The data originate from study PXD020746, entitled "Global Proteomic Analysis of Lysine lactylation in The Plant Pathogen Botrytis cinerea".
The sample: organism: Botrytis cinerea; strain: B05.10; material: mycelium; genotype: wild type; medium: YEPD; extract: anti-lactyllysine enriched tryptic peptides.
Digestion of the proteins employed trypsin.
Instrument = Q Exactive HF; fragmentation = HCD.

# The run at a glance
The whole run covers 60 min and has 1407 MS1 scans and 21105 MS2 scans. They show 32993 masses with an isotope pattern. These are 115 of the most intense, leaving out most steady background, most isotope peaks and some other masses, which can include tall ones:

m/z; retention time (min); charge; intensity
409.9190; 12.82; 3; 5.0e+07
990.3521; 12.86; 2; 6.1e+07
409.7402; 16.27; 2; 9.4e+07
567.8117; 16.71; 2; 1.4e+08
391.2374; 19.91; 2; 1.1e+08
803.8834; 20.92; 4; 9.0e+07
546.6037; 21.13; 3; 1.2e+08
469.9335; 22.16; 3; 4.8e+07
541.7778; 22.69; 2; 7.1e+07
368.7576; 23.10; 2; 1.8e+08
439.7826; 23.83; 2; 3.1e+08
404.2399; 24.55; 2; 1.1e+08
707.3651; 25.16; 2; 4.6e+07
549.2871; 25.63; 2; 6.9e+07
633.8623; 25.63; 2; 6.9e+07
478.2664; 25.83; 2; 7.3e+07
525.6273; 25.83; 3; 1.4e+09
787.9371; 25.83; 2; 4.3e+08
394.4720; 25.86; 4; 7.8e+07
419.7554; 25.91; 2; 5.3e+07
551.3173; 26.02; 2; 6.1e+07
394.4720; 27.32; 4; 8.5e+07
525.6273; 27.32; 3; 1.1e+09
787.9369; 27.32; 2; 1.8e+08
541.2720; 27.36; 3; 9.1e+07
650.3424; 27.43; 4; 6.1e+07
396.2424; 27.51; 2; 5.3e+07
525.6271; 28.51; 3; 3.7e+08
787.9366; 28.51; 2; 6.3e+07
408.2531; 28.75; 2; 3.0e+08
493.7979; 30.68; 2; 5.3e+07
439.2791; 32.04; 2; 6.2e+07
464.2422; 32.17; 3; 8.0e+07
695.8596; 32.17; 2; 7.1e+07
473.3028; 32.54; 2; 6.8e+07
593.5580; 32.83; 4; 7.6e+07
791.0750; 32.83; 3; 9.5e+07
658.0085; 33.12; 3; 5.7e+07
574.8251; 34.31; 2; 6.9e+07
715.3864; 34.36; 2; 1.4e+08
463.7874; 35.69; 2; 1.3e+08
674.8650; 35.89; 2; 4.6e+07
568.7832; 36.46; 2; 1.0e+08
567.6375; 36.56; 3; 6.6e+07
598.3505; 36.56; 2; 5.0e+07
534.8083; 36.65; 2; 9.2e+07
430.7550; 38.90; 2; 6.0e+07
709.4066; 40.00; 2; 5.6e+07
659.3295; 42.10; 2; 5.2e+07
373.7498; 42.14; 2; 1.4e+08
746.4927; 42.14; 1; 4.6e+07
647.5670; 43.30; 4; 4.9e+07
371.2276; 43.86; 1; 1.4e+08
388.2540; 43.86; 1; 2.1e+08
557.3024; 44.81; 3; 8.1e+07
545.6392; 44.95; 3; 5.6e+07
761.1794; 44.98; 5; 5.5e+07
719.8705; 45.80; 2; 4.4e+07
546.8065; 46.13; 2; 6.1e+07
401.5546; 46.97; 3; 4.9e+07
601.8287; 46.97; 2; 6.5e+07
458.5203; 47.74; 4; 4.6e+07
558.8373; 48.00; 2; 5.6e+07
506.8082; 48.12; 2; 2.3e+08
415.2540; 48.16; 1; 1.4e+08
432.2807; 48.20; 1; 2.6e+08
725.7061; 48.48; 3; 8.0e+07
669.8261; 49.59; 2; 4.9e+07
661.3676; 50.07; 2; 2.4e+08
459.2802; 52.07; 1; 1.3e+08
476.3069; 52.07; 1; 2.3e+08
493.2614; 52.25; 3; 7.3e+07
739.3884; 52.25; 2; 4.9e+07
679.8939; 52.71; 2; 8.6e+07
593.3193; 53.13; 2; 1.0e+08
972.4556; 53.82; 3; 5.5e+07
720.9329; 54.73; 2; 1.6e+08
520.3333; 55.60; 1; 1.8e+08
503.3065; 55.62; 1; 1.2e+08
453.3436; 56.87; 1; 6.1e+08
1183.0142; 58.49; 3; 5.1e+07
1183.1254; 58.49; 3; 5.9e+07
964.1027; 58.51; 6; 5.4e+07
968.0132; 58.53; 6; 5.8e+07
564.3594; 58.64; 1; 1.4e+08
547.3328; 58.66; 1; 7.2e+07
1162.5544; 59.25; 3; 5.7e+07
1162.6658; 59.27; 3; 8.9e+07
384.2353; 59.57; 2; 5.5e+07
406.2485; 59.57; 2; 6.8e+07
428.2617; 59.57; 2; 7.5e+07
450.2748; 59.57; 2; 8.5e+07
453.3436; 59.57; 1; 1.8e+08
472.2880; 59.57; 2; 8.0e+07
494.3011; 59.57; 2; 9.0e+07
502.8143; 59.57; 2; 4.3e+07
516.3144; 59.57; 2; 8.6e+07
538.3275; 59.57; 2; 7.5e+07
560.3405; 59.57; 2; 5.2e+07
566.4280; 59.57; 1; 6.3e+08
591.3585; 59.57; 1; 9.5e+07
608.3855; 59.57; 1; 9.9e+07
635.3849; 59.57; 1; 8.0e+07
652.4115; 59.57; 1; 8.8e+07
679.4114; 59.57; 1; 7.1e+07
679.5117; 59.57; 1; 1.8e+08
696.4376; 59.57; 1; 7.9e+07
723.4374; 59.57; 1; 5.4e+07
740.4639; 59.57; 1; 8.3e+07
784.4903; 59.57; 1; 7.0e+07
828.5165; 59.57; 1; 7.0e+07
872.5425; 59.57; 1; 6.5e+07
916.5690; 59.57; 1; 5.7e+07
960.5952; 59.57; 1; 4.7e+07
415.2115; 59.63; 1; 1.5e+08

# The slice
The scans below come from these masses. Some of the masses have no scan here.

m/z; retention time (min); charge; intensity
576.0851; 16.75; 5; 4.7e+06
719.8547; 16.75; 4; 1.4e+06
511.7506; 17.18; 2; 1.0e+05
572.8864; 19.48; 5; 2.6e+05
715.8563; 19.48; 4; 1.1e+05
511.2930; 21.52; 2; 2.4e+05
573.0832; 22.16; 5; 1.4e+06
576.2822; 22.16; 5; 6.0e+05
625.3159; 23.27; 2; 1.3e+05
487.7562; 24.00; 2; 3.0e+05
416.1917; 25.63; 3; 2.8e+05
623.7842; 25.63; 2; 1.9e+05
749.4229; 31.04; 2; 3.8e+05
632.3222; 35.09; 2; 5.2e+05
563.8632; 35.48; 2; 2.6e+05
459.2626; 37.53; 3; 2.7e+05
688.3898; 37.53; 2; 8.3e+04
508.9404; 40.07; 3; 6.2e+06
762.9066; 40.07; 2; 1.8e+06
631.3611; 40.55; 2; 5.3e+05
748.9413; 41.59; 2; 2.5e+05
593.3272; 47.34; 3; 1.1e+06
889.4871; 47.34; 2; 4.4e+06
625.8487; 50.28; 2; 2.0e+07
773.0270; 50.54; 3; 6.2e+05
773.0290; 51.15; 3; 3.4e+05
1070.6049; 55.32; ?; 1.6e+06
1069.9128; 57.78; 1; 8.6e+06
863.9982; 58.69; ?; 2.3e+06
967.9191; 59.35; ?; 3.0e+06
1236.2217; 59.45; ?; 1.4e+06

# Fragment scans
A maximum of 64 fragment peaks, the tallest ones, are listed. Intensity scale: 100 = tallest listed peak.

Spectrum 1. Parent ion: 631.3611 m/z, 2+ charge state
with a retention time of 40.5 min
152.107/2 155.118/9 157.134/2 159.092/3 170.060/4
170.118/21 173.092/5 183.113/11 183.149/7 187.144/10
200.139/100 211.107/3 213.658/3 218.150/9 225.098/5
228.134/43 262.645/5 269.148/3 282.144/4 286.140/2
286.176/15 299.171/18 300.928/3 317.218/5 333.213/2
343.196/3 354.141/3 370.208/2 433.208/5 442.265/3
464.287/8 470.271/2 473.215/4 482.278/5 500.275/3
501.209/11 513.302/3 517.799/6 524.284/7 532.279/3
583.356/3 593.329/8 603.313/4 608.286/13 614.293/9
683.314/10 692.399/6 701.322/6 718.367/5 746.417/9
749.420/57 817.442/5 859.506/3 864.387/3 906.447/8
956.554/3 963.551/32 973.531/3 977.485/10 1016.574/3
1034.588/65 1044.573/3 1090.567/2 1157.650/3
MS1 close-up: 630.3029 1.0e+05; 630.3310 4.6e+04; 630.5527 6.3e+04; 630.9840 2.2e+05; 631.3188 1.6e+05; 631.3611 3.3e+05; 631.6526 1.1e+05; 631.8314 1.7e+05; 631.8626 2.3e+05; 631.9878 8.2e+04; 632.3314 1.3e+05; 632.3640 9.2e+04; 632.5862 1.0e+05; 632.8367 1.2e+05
Assignment: no confident match
Some peaks fit a peptide that may have been co-isolated: TAIAGQIPGFC(+57.02)K, 2+, precursor 631.83. Ions: b2 = 173.092, b3 = 286.176, y5 = 608.286, y8 = 906.447, y9 = 977.485, y10 = 1090.567

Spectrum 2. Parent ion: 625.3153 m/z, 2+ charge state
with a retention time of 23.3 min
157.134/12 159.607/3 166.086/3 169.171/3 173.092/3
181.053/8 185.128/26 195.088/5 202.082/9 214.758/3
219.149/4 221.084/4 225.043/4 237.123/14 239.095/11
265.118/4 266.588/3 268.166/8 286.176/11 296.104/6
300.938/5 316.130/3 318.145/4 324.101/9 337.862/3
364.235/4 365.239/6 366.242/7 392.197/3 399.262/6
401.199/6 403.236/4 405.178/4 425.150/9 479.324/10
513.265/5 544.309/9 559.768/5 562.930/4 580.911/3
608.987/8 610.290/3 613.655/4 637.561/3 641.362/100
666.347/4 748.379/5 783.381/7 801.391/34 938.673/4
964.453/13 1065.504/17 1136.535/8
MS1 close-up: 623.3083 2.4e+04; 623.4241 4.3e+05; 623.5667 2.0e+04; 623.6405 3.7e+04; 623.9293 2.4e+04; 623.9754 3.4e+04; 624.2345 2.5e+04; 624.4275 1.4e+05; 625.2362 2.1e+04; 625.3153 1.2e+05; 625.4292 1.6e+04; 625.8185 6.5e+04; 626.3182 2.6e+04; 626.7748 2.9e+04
Assignment: IATYC(+57.02)PPTQAK
Match confidence: secure, 99%
Annotated peaks: y5 = 544.309, y6 +P = 641.362, y7 +C(+57.02) = 801.391, y7^2 = 401.199, y8 +Y = 964.453, y9 +T = 1065.504, y10 +A = 1136.535, b2 +IA = 185.128, b3 +T = 286.176, y7-18 = 783.381, y7-18^2 = 392.197, y10-18^2 = 559.768, b3-18 = 268.166, a2 = 157.134, int. AT = 173.092, int. TY-28 = 237.123, int. TY = 265.118, int. YC(+57.02)-28 = 296.104, int. YC(+57.02) = 324.101, int. TYC(+57.02) = 425.150

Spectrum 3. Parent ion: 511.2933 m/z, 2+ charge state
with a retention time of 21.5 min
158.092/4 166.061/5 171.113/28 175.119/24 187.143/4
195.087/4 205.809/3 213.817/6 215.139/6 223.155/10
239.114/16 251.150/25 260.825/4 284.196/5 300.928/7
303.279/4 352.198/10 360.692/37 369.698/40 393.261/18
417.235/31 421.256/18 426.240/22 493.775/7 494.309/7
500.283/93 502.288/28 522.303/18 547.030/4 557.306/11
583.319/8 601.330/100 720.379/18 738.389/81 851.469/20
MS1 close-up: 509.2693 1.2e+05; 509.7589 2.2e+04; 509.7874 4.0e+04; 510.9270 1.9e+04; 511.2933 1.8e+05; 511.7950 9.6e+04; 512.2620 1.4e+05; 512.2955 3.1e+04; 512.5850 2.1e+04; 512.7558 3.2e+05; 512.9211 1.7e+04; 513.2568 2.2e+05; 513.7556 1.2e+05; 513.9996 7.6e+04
Assignment: GILHTPVER
Match confidence: secure, 98%
Annotated peaks: y1 +R = 175.119, y4 +PVE = 500.283, y5 +T = 601.330, y6 +H = 738.389, y6^2 = 369.698, y7 +L = 851.469, y7^2 = 426.240, b2 +GI = 171.113, b3 +L = 284.196, b4 +H = 421.256, b5 +T = 522.303, y1-17 = 158.092, y5-18 = 583.319, y6-18 = 720.379, y6-18^2 = 360.692, y7-18^2 = 417.235, a4 = 393.261, a5 = 494.309, prec-18^2 = 502.288, int. LH-28 = 223.155, int. HT = 239.114, int. LH = 251.150, int. LHT = 352.198

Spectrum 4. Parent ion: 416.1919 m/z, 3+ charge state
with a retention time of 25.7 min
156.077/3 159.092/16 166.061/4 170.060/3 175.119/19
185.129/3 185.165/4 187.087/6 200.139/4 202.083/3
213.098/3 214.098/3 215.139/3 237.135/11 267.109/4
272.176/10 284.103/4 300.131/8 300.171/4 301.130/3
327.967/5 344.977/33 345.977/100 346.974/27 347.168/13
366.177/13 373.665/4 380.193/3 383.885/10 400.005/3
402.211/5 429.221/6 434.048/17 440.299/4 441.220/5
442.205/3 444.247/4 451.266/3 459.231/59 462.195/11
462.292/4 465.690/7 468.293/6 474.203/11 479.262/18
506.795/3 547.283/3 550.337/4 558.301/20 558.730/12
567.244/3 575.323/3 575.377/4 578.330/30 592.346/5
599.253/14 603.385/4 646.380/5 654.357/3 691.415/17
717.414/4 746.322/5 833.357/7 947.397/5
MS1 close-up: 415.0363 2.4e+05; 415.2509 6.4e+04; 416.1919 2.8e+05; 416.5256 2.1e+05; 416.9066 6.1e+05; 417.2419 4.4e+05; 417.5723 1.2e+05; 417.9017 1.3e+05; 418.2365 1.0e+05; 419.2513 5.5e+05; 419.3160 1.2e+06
Assignment: LWNSFHDGDR
Match confidence: secure, 99%
Annotated peaks: y1 +R = 175.119, y3 +GD = 347.168, y4 +D = 462.195, y5 +H = 599.253, y5^2 = 300.131, y6 +F = 746.322, y6^2 = 373.665, y7 +S = 833.357, y8 +N = 947.397, y8^2 = 474.203, y9^2 +W = 567.244, b2 +LW = 300.171, y8-17^2 = 465.690, y9-17^2 = 558.730, a2 = 272.176, Imm-W = 159.092

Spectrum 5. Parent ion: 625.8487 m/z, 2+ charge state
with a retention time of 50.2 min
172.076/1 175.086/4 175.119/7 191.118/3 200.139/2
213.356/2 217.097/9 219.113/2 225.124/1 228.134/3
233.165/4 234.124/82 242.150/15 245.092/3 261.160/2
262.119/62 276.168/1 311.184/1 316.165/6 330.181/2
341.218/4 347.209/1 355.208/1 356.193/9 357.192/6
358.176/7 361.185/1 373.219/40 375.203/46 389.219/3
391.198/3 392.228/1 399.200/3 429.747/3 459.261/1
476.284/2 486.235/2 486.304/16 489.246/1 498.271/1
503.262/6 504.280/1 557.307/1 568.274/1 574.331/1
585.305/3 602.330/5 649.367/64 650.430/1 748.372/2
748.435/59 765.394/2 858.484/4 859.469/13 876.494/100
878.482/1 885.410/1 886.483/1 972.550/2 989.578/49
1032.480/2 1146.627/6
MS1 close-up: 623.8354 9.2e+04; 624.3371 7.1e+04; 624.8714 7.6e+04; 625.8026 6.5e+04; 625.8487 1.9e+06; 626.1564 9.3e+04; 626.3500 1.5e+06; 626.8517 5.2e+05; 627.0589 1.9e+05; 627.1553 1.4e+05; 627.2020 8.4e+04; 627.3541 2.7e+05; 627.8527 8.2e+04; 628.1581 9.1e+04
Assignment: NFIQVYIPTR
Match confidence: secure, 99%
Annotated peaks: y1 +R = 175.119, y2 +T = 276.168, y3 +P = 373.219, y4 +I = 486.304, y5 +Y = 649.367, y6 +V = 748.435, y7 +Q = 876.494, y8 +I = 989.578, b2 +NF = 262.119, b3 +I = 375.203, b4 +Q = 503.262, b5 +V = 602.330, b6 +Y = 765.394, b7 +I = 878.482, y3-18 = 355.208, y3-17 = 356.193, y7-18 = 858.484, y7-17 = 859.469, y7-18^2 = 429.747, y8-17 = 972.550, b2-17 = 245.092, b3-18 = 357.192, b3-17 = 358.176, b4-17 = 486.235, b5-17 = 585.305, b6-17 = 748.372, a2 = 234.124, a3 = 347.209, a5 = 574.331, int. QV-28 = 200.139, int. QV = 228.134, int. FI-28 = 233.165, int. IQ = 242.150, int. FI = 261.160, int. IQV = 341.218, int. FIQ = 389.219, int. QVY = 391.198, int. IQVY = 504.280

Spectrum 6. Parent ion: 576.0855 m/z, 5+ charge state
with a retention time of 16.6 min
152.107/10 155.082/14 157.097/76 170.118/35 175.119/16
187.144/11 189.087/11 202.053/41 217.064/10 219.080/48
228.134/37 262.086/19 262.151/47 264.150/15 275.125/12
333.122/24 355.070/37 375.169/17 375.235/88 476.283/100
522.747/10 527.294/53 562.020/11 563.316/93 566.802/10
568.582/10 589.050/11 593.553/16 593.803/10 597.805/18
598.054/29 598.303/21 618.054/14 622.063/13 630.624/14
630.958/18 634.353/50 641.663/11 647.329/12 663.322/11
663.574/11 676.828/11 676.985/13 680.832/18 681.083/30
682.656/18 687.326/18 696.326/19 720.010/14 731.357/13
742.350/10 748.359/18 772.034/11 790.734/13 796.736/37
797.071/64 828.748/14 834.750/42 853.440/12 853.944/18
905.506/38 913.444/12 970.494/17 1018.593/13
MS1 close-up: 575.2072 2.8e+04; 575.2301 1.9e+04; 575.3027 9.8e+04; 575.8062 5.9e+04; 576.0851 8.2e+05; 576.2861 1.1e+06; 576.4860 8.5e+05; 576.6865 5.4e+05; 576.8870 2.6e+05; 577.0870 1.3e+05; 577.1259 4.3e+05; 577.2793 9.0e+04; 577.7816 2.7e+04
Assignment: GVAM(+15.99)NPVDHPHGGGNHQHIGK(+86.04)ASTISR
Match confidence: probable, 90%
Annotated peaks: y1 +R = 175.119, y2 +S = 262.151, y3 +I = 375.235, y4 +T = 476.283, y5 +S = 563.316, y6 +A = 634.353, y8 +GK(+86.04) = 905.506, y9 +I = 1018.593, y16^2 = 853.440, y18^2 +PH = 970.494, y18^3 = 647.329, y20^3 +DH = 731.357, y22^3 +PV = 796.736, y23^3 +N = 834.750, b2 +GV = 157.097, b3 +A = 228.134, b4 +M(+15.99) = 375.169, b20^3 = 676.985, b21^3 +K(+86.04) = 748.359, b22^3 +A = 772.034, int. ST = 189.087, int. AM(+15.99) = 219.080, int. M(+15.99)N = 262.086, int. AM(+15.99)N = 333.122, y22^3 13C = 797.071, y16^2 13C = 853.944

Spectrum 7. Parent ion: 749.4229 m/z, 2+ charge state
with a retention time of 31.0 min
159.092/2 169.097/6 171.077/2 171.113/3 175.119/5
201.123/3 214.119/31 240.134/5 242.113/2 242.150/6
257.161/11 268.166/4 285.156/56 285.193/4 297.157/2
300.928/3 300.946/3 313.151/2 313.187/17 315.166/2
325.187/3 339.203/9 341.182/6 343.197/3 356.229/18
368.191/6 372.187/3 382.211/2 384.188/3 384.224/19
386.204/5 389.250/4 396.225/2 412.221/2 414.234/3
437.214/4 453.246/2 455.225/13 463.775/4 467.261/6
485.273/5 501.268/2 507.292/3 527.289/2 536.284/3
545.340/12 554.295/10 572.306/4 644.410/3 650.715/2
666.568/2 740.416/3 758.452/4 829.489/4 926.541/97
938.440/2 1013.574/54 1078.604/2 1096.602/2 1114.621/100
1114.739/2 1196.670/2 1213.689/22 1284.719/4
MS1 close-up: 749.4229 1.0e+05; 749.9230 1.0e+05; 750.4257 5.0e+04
Assignment: AAAAVTSPANVGVK(+86.04)R
Match confidence: probable, 90%
Annotated peaks: y1 +R = 175.119, y2 +K(+86.04) = 389.250, y4 +GV = 545.340, y5 +V = 644.410, y6 +N = 758.452, y7 +A = 829.489, y8 +P = 926.541, y8^2 = 463.775, y9 +S = 1013.574, y9^2 = 507.292, y10 +T = 1114.621, y11 +V = 1213.689, y12 +A = 1284.719, b3 +AAA = 214.119, b4 +A = 285.156, b5 +V = 384.224, b6 +T = 485.273, b7 +S = 572.306, y10-18 = 1096.602, y11-17 = 1196.670, b6-18 = 467.261, b7-18 = 554.295, a4 = 257.161, a5 = 356.229, prec-18^2 = 740.416, int. PA = 169.097, int. AV = 171.113, int. VT = 201.123, int. AAV = 242.150, int. AAAV = 313.187, int. AAVT = 343.197, int. PANV = 382.211

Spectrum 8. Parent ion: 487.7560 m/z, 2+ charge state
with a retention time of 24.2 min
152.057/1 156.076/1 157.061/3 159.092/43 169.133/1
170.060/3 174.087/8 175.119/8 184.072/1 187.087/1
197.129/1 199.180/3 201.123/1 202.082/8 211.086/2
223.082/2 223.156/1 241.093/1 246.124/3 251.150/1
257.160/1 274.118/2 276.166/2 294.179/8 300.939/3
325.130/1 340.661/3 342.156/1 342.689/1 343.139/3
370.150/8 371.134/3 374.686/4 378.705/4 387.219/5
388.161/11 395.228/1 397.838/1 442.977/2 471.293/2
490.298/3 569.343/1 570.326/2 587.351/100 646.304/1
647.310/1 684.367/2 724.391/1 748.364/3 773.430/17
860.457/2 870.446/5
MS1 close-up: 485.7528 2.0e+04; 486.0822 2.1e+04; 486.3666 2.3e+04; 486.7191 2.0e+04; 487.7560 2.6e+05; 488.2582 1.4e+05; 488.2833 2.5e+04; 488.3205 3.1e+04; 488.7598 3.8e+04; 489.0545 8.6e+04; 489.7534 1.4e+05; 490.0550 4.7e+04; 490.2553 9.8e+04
Assignment: NSWPK(+86.04)TR
Match confidence: probable, 90%
Annotated peaks: y1 +R = 175.119, y2 +T = 276.166, y3 +K(+86.04) = 490.298, y4 +P = 587.351, y4^2 = 294.179, y5 +W = 773.430, y5^2 = 387.219, y6 +S = 860.457, b2 +NS = 202.082, b3 +W = 388.161, y4-18 = 569.343, y4-17 = 570.326, y5-17^2 = 378.705, b2-18 = 184.072, b3-18 = 370.150, b3-17 = 371.134, a2 = 174.087, int. SW-28 = 246.124, int. SW = 274.118, Imm-W = 159.092

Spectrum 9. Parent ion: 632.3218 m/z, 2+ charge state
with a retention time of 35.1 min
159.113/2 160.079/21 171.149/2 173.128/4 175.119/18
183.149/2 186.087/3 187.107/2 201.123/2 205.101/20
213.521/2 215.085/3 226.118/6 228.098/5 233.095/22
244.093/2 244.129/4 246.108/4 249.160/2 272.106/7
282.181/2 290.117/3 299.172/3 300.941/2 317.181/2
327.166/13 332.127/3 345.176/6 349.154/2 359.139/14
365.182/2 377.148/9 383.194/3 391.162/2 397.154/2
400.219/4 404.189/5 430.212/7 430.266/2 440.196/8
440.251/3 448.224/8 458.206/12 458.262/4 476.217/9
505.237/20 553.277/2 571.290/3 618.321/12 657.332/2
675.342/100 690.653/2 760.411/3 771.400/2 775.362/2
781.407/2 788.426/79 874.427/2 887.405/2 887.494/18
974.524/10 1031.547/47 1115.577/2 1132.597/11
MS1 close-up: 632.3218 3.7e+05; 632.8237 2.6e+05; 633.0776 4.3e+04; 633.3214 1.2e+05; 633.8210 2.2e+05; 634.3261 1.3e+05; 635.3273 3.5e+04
Assignment: MTGSVIGLTNDR
Match confidence: secure, 99%
Annotated peaks: y1 +R = 175.119, y3 +ND = 404.189, y4 +T = 505.237, y5 +L = 618.321, y6 +G = 675.342, y7 +I = 788.426, y8 +V = 887.494, y9 +S = 974.524, y10 +G = 1031.547, y11 +T = 1132.597, b2 +MT = 233.095, b3 +G = 290.117, b4 +S = 377.148, b5 +V = 476.217, y6-18 = 657.332, y7-17 = 771.400, y11-17 = 1115.577, b2-18 = 215.085, b3-18 = 272.106, b4-18 = 359.139, b5-18 = 458.206, b6-18 = 571.290, a2 = 205.101, a4 = 349.154, a5 = 448.224, int. SV-28 = 159.113, int. SV = 187.107, int. GSV-18 = 226.118, int. TGS-18 = 228.098, int. GSV = 244.129, int. TGS = 246.108, int. TGSV = 345.176

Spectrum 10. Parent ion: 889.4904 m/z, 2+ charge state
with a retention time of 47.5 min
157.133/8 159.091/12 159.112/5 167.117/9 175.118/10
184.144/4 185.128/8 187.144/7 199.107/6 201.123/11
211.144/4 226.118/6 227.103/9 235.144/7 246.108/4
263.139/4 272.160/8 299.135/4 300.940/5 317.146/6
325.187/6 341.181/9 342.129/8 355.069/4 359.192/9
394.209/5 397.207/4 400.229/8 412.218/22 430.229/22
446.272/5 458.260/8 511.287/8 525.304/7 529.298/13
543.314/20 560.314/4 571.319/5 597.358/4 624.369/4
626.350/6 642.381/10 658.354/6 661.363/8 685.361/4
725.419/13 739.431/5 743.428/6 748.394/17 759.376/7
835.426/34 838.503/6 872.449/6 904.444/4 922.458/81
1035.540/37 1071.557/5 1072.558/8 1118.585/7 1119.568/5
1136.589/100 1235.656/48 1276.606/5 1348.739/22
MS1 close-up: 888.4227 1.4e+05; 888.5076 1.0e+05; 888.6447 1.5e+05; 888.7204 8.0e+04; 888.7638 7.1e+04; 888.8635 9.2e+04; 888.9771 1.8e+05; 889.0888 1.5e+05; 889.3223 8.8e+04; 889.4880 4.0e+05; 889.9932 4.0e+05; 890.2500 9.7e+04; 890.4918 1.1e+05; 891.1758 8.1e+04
Assignment: AISSALVTLSSSTNSAIR
Match confidence: secure, 99%
Annotated peaks: y1 +R = 175.118, y4 +SAI = 446.272, y5 +N = 560.314, y6 +T = 661.363, y7 +S = 748.394, y8 +S = 835.426, y9 +S = 922.458, y10 +L = 1035.540, y11 +T = 1136.589, y12 +V = 1235.656, y13 +L = 1348.739, b2 +AI = 185.128, b3 +S = 272.160, b4 +S = 359.192, b5 +A = 430.229, b6 +L = 543.314, b7 +V = 642.381, b8 +T = 743.428, y9-18 = 904.444, y11-18 = 1118.585, y11-17 = 1119.568, b2-18 = 167.117, b4-18 = 341.181, b5-18 = 412.218, b6-18 = 525.304, b7-18 = 624.369, b8-18 = 725.419, b9-18 = 838.503, a2 = 157.133, int. IS = 201.123, int. SSA = 246.108

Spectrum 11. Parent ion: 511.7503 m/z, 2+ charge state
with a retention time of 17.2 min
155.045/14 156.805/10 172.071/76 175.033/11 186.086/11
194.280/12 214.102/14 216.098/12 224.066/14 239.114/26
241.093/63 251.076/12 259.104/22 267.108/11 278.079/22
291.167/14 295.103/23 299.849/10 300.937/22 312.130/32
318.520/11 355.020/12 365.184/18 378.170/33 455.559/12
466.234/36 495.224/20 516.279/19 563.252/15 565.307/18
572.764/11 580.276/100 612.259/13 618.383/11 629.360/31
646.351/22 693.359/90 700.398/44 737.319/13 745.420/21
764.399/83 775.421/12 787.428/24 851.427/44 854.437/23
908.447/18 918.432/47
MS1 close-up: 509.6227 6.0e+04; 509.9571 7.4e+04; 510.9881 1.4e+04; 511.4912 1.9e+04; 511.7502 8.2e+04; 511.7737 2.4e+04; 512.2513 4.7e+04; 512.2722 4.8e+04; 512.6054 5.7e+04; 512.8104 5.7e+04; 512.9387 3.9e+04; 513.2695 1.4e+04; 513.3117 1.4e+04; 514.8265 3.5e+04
Assignment: NGSALNTM(+15.99)AK
Match confidence: secure, 99%
Annotated peaks: y3 +M(+15.99)AK = 365.184, y4 +T = 466.234, y5 +N = 580.276, y6 +L = 693.359, y7 +A = 764.399, y8 +S = 851.427, y9 +G = 908.447, b2 +NG = 172.071, b3 +S = 259.104, y5-64 = 516.279, y5-17 = 563.252, y6-64 = 629.360, y7-64 = 700.398, y8-64 = 787.428, b2-17 = 155.045, b3-18 = 241.093, b4-18 = 312.130, int. NT = 216.098

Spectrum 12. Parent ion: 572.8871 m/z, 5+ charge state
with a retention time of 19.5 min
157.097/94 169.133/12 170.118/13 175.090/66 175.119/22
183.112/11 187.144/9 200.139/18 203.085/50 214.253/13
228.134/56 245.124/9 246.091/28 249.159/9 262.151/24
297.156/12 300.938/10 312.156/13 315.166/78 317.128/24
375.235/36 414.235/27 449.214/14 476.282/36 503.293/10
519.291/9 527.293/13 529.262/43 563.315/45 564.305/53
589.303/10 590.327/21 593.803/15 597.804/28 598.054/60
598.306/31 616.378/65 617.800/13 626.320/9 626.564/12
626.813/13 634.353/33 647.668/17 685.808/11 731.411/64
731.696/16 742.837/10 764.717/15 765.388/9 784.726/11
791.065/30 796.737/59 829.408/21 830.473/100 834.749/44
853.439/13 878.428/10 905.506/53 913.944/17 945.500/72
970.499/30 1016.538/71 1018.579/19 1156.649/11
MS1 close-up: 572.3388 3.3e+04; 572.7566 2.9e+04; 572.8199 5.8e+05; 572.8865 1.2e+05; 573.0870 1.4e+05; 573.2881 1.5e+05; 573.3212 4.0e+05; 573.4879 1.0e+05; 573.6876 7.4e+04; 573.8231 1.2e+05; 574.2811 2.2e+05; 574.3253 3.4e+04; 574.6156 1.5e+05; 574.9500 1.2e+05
Relative to scan 6, this peptide measures about 15.99 Da lighter. The peaks in common include that scan's y4, y5, y6, y8, y16^2, y18^2, y22^3 and y23^3.
Assignment: GVAMNPVDHPHGGGNHQHIGK(+86.04)ASTISR
Match confidence: probable, 90%
Annotated peaks: y1 +R = 175.119, y2 +S = 262.151, y3 +I = 375.235, y4 +T = 476.282, y5 +S = 563.315, y6 +A = 634.353, y8 +GK(+86.04) = 905.506, y16^2 = 853.439, y18^2 +PH = 970.499, y22^3 = 796.737, y23^3 +N = 834.749, y24^3 +M = 878.428, b2 +GV = 157.097, b3 +A = 228.134, y2-17 = 245.124, y7-18 = 830.473, a3 = 200.139, int. PVD = 312.156, int. AMN = 317.128, int. PVDH = 449.214

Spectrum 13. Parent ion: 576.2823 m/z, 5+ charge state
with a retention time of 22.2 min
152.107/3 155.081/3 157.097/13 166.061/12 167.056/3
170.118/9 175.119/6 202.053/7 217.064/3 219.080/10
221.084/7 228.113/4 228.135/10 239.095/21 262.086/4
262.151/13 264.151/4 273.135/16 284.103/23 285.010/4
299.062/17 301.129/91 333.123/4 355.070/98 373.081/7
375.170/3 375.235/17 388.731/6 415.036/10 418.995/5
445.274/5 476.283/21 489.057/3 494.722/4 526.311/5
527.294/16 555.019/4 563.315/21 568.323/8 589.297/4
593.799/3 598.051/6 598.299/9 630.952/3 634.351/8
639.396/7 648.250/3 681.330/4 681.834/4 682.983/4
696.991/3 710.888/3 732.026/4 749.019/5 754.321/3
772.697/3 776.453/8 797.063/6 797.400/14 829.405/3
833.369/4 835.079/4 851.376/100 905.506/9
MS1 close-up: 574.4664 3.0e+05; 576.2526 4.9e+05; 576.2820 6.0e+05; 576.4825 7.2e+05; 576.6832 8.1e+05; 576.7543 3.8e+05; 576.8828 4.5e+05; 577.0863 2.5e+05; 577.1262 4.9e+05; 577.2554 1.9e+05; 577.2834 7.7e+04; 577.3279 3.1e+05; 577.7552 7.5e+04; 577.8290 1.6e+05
Assignment: GVAM(+15.99)N(+0.98)PVDHPHGGGNHQHIGK(+86.04)ASTISR
Match confidence: outside chance, 20%
Other possibilities: GVAM(+15.99)NPVDHPHGGGN(+0.98)HQHIGK(+86.04)ASTISR (outside chance, 20%)
Annotated peaks, taking the likeliest candidate: y1 +R = 175.119, y2 +S = 262.151, y3 +I = 375.235, y4 +T = 476.283, y5 +S = 563.315, y6 +A = 634.351, y8 +GK(+86.04) = 905.506, y12^2 = 710.888, y23^3 = 835.079, b2 +GV = 157.097, b3 +A = 228.135, b4 +M(+15.99) = 375.170

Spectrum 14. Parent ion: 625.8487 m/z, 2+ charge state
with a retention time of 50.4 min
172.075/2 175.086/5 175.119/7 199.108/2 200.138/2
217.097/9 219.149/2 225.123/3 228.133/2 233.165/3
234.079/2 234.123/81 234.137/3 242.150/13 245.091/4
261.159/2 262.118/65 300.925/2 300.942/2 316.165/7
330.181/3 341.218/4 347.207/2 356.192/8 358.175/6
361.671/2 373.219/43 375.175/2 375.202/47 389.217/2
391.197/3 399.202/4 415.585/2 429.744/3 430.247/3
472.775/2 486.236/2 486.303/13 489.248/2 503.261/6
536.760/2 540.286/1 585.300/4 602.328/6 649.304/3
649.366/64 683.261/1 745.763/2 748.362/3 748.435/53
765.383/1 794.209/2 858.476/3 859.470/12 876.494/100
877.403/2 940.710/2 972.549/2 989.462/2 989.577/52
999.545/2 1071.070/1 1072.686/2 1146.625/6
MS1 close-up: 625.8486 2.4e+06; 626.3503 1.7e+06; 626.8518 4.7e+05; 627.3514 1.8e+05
The same precursor as scan 5 and at about the same time. The peaks in common include scan 5's b5, y1, y3, y4, y5, y6, y7 and y8.
Assignment: NFIQVYIPTR
Match confidence: secure, 99%
Annotated peaks: y1 +R = 175.119, y3 +PT = 373.219, y4 +I = 486.303, y5 +Y = 649.366, y6 +V = 748.435, y7 +Q = 876.494, y8 +I = 989.577, b2 +NF = 262.118, b3 +I = 375.202, b4 +Q = 503.261, b5 +V = 602.328, y3-17 = 356.192, y7-18 = 858.476, y7-17 = 859.470, y7-18^2 = 429.744, y8-17 = 972.549, b2-17 = 245.091, b3-17 = 358.175, b4-17 = 486.236, b5-17 = 585.300, b6-17 = 748.362, a2 = 234.123, a3 = 347.207, int. PT = 199.108, int. QV-28 = 200.138, int. QV = 228.133, int. FI-28 = 233.165, int. IQ = 242.150, int. FI = 261.159, int. IQV = 341.218, int. FIQ = 389.217, int. QVY = 391.197, y7-18^2 13C = 430.247

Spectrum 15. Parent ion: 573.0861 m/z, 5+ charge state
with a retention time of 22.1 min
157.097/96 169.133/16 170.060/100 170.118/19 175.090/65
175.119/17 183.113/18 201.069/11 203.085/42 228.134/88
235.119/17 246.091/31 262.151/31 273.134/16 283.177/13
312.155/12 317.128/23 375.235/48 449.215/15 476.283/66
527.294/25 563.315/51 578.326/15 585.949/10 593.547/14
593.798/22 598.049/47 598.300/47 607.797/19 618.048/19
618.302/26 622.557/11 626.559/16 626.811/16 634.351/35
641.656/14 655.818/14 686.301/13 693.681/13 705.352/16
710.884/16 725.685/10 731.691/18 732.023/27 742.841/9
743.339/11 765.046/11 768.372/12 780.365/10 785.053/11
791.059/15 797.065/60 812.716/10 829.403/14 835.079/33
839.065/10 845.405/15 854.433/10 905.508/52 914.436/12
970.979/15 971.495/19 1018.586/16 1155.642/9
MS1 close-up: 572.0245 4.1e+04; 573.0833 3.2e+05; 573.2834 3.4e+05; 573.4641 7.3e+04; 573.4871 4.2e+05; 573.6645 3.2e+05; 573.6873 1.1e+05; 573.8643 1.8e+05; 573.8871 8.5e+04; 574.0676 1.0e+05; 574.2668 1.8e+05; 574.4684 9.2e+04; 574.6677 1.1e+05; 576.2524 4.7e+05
Assignment: GVAMNPVDHPHGGGNHQHIGK(+86.04)ASTISR with an M+1 precursor
Match confidence: outside chance, 35%
Annotated peaks: y1 +R = 175.119, y2 +S = 262.151, y3 +I = 375.235, y4 +T = 476.283, y5 +S = 563.315, y6 +A = 634.351, y8 +GK(+86.04) = 905.508, y9 +I = 1018.586, y10 +H = 1155.642, y10^2 = 578.326, y12^2 +HQ = 710.884, b2 +GV = 157.097, b3 +A = 228.134, b24^3 = 829.403, int. PVD = 312.155, int. AMN = 317.128, int. PVDH = 449.215

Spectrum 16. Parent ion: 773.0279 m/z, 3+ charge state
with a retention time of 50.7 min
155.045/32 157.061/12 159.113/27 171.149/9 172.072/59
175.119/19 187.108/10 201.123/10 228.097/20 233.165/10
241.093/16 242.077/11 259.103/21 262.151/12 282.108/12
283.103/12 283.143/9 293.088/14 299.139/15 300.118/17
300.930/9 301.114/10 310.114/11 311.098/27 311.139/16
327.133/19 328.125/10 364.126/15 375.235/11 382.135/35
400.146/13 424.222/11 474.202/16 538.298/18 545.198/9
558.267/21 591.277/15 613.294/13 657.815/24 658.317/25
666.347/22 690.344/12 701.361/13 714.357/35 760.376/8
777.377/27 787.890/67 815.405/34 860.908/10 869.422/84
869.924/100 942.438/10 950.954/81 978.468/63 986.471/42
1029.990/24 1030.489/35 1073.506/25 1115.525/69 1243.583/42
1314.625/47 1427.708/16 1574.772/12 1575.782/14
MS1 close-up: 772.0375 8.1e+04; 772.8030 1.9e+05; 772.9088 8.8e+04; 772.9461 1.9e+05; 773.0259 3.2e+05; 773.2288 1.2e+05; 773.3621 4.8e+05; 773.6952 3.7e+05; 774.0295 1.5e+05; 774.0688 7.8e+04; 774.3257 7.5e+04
Assignment: GNSSAYYFLAQHYNYYLSR
Match confidence: secure, 99%
Annotated peaks: y1 +R = 175.119, y2 +S = 262.151, y3 +L = 375.235, y4 +Y = 538.298, y5 +Y = 701.361, y6 +N = 815.405, y7 +Y = 978.468, y8 +H = 1115.525, y8^2 = 558.267, y9 +Q = 1243.583, y10 +A = 1314.625, y10^2 = 657.815, y11 +L = 1427.708, y11^2 = 714.357, y12 +F = 1574.772, y12^2 = 787.890, y13^2 +Y = 869.422, y14^2 +Y = 950.954, y15^2 +A = 986.471, y16^2 +S = 1029.990, y17^2 +S = 1073.506, b2 +GN = 172.072, b3 +S = 259.103, y9-18^2 = 613.294, y13-17^2 = 860.908, y14-17^2 = 942.438, b2-17 = 155.045, b3-18 = 241.093, b3-17 = 242.077, b4-18 = 328.125, b5-17 = 400.146, int. LS = 201.123, int. YF-28 = 283.143, int. YY-28 = 299.139, int. YF = 311.139, int. YY = 327.133, int. YFL = 424.222, int. YYF = 474.202, y10^2 13C = 658.317, y13^2 13C = 869.924, y16^2 13C = 1030.489, y12 13C = 1575.782

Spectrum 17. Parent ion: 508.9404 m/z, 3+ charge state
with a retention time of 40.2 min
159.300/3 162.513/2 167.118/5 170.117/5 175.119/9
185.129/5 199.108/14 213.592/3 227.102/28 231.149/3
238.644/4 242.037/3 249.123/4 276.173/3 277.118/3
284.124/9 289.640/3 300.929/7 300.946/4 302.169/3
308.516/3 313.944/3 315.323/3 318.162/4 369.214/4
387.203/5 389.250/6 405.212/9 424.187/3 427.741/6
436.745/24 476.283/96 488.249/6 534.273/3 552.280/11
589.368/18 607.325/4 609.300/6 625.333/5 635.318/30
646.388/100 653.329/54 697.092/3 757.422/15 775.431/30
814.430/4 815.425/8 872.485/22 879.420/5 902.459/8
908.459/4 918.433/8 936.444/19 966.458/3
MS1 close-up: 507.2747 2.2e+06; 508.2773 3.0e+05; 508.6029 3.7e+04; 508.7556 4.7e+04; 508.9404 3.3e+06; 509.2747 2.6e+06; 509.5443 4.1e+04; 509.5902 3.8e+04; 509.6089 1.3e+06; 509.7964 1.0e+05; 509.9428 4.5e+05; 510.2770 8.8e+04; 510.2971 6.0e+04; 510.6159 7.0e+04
Assignment: KFEFTPEGISK(+86.04)R
Match confidence: probable, 90%
Annotated peaks: y1 +R = 175.119, y2 +K(+86.04) = 389.250, y3 +S = 476.283, y3^2 = 238.644, y4 +I = 589.368, y5 +G = 646.388, y6 +E = 775.431, y7 +P = 872.485, y7^2 = 436.745, y10^2 +EFT = 625.333, b2 +KF = 276.173, b3 +E = 405.212, b4 +F = 552.280, b5 +T = 653.329, b7 +PE = 879.420, b8 +G = 936.444, y6-18 = 757.422, y7-18^2 = 427.741, b3-18 = 387.203, b4-18 = 534.273, b5-18 = 635.318, b5-18^2 = 318.162, b8-18 = 918.433, int. TP = 199.108, int. PE = 227.102, int. FT = 249.123, int. FE = 277.118, int. PEG = 284.124, int. SK(+86.04) = 302.169, int. FEF = 424.187

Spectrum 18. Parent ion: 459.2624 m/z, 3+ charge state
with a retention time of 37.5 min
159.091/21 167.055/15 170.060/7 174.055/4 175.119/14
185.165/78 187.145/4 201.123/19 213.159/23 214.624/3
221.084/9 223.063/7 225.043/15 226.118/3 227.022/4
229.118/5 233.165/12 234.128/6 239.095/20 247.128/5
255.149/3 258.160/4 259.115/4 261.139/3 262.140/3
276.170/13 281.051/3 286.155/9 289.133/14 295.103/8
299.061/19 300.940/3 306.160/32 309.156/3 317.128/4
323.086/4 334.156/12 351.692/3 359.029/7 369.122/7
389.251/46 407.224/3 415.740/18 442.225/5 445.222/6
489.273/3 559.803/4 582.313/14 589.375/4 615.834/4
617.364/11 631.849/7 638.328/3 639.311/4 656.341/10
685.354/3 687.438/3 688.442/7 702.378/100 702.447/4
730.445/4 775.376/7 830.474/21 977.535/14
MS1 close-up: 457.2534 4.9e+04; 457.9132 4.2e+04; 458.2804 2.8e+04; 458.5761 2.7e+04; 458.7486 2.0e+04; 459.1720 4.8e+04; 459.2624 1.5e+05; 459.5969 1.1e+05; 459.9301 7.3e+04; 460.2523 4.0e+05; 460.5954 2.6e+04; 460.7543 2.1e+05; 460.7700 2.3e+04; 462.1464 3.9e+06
Assignment: IVWFKPTDK(+86.04)R
Match confidence: probable, 90%
Annotated peaks: y1 +R = 175.119, y2 +K(+86.04) = 389.251, y5 +PTD = 702.378, y5^2 = 351.692, y6 +K = 830.474, y6^2 = 415.740, y7 +F = 977.535, y7^2 = 489.273, y8^2 +W = 582.313, y9^2 +V = 631.849, b2 +IV = 213.159, y5-17 = 685.354, y6-17^2 = 407.224, a2 = 185.165, int. VW-28 = 258.160, int. FK = 276.170, int. VW = 286.155, int. WF-28 = 306.160, int. WF = 334.156, Imm-W = 159.091

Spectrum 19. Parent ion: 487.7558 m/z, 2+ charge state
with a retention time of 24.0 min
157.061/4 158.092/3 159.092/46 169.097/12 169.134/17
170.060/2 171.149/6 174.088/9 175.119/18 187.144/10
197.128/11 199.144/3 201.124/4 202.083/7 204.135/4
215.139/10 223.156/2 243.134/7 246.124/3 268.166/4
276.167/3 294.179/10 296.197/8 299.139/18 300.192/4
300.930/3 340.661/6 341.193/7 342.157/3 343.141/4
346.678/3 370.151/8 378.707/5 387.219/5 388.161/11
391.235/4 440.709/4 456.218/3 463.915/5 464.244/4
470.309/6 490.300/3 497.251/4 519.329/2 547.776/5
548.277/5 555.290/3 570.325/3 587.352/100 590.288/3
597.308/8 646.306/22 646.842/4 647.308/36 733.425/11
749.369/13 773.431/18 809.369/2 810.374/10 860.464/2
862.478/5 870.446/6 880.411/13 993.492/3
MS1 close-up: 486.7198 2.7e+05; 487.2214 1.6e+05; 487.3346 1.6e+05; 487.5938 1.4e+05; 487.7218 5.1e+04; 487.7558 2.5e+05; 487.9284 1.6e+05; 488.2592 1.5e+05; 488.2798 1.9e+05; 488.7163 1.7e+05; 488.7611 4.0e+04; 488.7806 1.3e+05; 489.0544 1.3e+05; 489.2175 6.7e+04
The same precursor as scan 8 and at about the same time. Recurring here: that scan's y1, y2, y3, y4, y4^2, y5, y5^2 and y6.
Assignment: NSWPK(+86.04)TR
Match confidence: probable, 90%
Annotated peaks: y1 +R = 175.119, y2 +T = 276.167, y3 +K(+86.04) = 490.300, y4 +P = 587.352, y4^2 = 294.179, y5 +W = 773.431, y5^2 = 387.219, y6 +S = 860.464, b2 +NS = 202.083, b3 +W = 388.161, y1-17 = 158.092, y4-17 = 570.325, y5-17^2 = 378.707, b3-18 = 370.151, a2 = 174.088, Imm-W = 159.092

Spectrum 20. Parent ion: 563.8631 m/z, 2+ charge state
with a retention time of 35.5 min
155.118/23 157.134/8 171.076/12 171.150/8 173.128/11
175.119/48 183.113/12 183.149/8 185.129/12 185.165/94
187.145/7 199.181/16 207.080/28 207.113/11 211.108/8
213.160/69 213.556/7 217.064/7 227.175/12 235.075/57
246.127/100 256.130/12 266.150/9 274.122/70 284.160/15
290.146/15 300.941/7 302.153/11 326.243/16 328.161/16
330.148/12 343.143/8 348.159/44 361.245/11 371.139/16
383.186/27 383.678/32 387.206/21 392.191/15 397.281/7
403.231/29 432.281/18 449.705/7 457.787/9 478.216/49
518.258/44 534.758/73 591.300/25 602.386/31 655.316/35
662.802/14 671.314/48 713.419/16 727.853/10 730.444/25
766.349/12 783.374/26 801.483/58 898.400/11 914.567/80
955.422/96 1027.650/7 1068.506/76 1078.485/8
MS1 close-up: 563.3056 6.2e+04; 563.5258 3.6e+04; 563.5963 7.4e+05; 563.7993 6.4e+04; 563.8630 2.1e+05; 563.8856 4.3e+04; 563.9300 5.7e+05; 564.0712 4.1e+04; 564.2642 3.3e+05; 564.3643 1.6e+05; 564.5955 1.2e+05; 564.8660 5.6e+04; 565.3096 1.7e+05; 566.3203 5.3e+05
Assignment: VILAQGIAK(+86.04)K
Match confidence: probable, 90%
Annotated peaks: y2 +K(+86.04)K = 361.245, y3 +A = 432.281, y5 +GI = 602.386, y6 +Q = 730.444, y7 +A = 801.483, y8 +L = 914.567, y8^2 = 457.787, y9 +I = 1027.650, b2 +VI = 213.160, b3 +L = 326.243, b4 +A = 397.281, y6-17 = 713.419, a2 = 185.165

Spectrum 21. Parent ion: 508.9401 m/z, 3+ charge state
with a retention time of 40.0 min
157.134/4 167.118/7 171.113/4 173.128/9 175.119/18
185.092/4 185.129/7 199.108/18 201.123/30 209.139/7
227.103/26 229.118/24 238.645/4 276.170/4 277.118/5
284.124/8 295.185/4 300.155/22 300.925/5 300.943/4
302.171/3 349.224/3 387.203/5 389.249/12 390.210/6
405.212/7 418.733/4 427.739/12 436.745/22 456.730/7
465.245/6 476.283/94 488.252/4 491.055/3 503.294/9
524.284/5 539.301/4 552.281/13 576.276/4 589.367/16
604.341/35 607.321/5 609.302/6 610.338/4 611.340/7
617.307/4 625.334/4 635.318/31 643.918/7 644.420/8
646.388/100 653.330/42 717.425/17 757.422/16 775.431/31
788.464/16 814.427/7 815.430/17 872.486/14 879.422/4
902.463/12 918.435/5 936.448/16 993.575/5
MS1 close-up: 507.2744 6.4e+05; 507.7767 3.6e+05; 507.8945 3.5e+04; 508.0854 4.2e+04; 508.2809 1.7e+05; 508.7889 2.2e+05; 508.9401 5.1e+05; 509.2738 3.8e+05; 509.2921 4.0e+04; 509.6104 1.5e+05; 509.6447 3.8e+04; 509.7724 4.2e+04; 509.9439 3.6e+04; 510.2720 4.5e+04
Same precursor as scan 17 and at about the same time. The peaks in common include that scan's y2, y3, y3^2, y4, y5, y6, y7 and y7^2.
Assignment: KFEFTPEGISK(+86.04)R
Match confidence: probable, 90%
Annotated peaks: y1 +R = 175.119, y2 +K(+86.04) = 389.249, y3 +S = 476.283, y3^2 = 238.645, y4 +I = 589.367, y4^2 = 295.185, y5 +G = 646.388, y6 +E = 775.431, y7 +P = 872.486, y7^2 = 436.745, b2 +KF = 276.170, b3 +E = 405.212, b4 +F = 552.281, b5 +T = 653.330, b7 +PE = 879.422, b8 +G = 936.448, y6-18 = 757.422, y7-18^2 = 427.739, b3-18 = 387.203, b5-18 = 635.318, b8-18 = 918.435, a4 = 524.284, a5 = 625.334, int. GI = 171.113, int. IS-28 = 173.128, int. TP = 199.108, int. IS = 201.123, int. PE = 227.103, int. FE = 277.118, int. PEG = 284.124, int. EGI = 300.155, int. SK(+86.04) = 302.171

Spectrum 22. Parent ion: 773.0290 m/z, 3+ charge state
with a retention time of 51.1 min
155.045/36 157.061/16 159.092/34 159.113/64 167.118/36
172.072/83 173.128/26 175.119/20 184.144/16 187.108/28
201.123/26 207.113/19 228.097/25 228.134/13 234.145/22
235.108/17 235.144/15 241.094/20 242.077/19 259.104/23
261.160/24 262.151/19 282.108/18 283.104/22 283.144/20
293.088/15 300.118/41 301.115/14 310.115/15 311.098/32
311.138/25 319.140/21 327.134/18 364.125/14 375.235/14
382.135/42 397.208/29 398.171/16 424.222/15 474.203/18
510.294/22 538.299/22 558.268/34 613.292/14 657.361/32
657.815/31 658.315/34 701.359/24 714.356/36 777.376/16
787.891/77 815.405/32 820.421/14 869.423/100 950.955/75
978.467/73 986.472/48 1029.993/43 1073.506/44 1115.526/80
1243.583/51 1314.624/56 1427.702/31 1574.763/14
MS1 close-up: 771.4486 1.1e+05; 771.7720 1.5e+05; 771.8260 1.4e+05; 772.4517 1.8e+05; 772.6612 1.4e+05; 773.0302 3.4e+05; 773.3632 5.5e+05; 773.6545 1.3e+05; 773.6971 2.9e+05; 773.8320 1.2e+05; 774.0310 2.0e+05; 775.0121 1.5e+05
Same precursor as scan 16 and at about the same time. Recurring here: that scan's y11^2, y12, y12^2, y13^2, y14^2, y15^2, y16^2 and y17^2.
Assignment: GNSSAYYFLAQHYNYYLSR
Match confidence: secure, 99%
Annotated peaks: y1 +R = 175.119, y2 +S = 262.151, y3 +L = 375.235, y4 +Y = 538.299, y5 +Y = 701.359, y6 +N = 815.405, y7 +Y = 978.467, y8 +H = 1115.526, y8^2 = 558.268, y9 +Q = 1243.583, y10 +A = 1314.624, y10^2 = 657.815, y11 +L = 1427.702, y11^2 = 714.356, y12 +F = 1574.763, y12^2 = 787.891, y13^2 +Y = 869.423, y14^2 +Y = 950.955, y15^2 +A = 986.472, y16^2 +S = 1029.993, y17^2 +S = 1073.506, b2 +GN = 172.072, b3 +S = 259.104, y9-18^2 = 613.292, b2-17 = 155.045, b3-18 = 241.094, b3-17 = 242.077, int. LS-28 = 173.128, int. LS = 201.123, int. AY-28 = 207.113, int. AY = 235.108, int. FL = 261.160, int. YF-28 = 283.144, int. YF = 311.138, int. YY = 327.134, int. AYY = 398.171, int. YFL = 424.222, int. YYF = 474.203, y10^2 13C = 658.315

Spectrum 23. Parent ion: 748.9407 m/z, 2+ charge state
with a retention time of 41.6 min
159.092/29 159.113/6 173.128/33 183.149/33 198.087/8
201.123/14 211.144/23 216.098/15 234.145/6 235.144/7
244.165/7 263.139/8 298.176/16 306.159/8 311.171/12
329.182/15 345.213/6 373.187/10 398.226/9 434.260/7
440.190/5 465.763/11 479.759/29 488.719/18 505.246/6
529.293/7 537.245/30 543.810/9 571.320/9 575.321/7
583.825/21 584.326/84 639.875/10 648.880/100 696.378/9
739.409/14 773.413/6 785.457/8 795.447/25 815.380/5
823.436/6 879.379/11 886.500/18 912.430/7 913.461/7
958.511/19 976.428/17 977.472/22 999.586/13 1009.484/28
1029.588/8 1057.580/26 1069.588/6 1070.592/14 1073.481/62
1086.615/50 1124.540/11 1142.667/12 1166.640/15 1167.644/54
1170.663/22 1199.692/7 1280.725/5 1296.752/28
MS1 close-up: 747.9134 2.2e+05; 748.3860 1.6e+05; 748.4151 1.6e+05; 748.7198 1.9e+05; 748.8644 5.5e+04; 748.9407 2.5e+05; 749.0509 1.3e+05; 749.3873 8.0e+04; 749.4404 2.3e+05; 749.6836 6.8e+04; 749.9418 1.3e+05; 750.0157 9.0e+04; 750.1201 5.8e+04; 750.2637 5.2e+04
Assignment: TVPISLTTLHSLSK
Match confidence: secure, 99%
Annotated peaks: y2 +SK = 234.145, y4 +SL = 434.260, y5 +H = 571.320, y7 +TL = 785.457, y8 +T = 886.500, y9 +L = 999.586, y10 +S = 1086.615, y10^2 = 543.810, y11 +I = 1199.692, y12 +P = 1296.752, y12^2 = 648.880, b2 +TV = 201.123, b3 +P = 298.176, y10-17 = 1069.588, y12-18^2 = 639.875, a2 = 173.128

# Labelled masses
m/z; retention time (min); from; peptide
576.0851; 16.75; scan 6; GVAM(+15.99)NPVDHPHGGGNHQHIGK(+86.04)ASTISR
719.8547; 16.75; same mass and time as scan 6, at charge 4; GVAM(+15.99)NPVDHPHGGGNHQHIGK(+86.04)ASTISR
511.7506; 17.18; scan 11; NGSALNTM(+15.99)AK
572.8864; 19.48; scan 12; GVAMNPVDHPHGGGNHQHIGK(+86.04)ASTISR
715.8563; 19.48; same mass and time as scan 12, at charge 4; GVAMNPVDHPHGGGNHQHIGK(+86.04)ASTISR
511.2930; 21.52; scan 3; GILHTPVER
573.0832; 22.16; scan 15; GVAMNPVDHPHGGGNHQHIGK(+86.04)ASTISR with an M+1 precursor (only a guess)
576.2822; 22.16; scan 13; GVAM(+15.99)N(+0.98)PVDHPHGGGNHQHIGK(+86.04)ASTISR (only a guess)
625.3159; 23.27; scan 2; IATYC(+57.02)PPTQAK
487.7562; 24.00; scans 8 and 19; NSWPK(+86.04)TR
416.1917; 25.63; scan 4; LWNSFHDGDR
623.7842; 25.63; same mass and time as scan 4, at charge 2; LWNSFHDGDR
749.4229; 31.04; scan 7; AAAAVTSPANVGVK(+86.04)R
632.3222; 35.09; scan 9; MTGSVIGLTNDR
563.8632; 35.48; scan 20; VILAQGIAK(+86.04)K
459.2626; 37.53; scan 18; IVWFKPTDK(+86.04)R
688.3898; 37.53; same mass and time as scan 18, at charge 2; IVWFKPTDK(+86.04)R
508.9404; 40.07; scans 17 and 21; KFEFTPEGISK(+86.04)R
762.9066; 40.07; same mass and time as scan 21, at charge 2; KFEFTPEGISK(+86.04)R
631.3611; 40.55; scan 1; unassigned
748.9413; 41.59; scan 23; TVPISLTTLHSLSK
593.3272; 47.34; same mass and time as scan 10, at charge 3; AISSALVTLSSSTNSAIR
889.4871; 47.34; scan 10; AISSALVTLSSSTNSAIR
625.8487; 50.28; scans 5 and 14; NFIQVYIPTR
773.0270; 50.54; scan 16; GNSSAYYFLAQHYNYYLSR
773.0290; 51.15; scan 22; GNSSAYYFLAQHYNYYLSR
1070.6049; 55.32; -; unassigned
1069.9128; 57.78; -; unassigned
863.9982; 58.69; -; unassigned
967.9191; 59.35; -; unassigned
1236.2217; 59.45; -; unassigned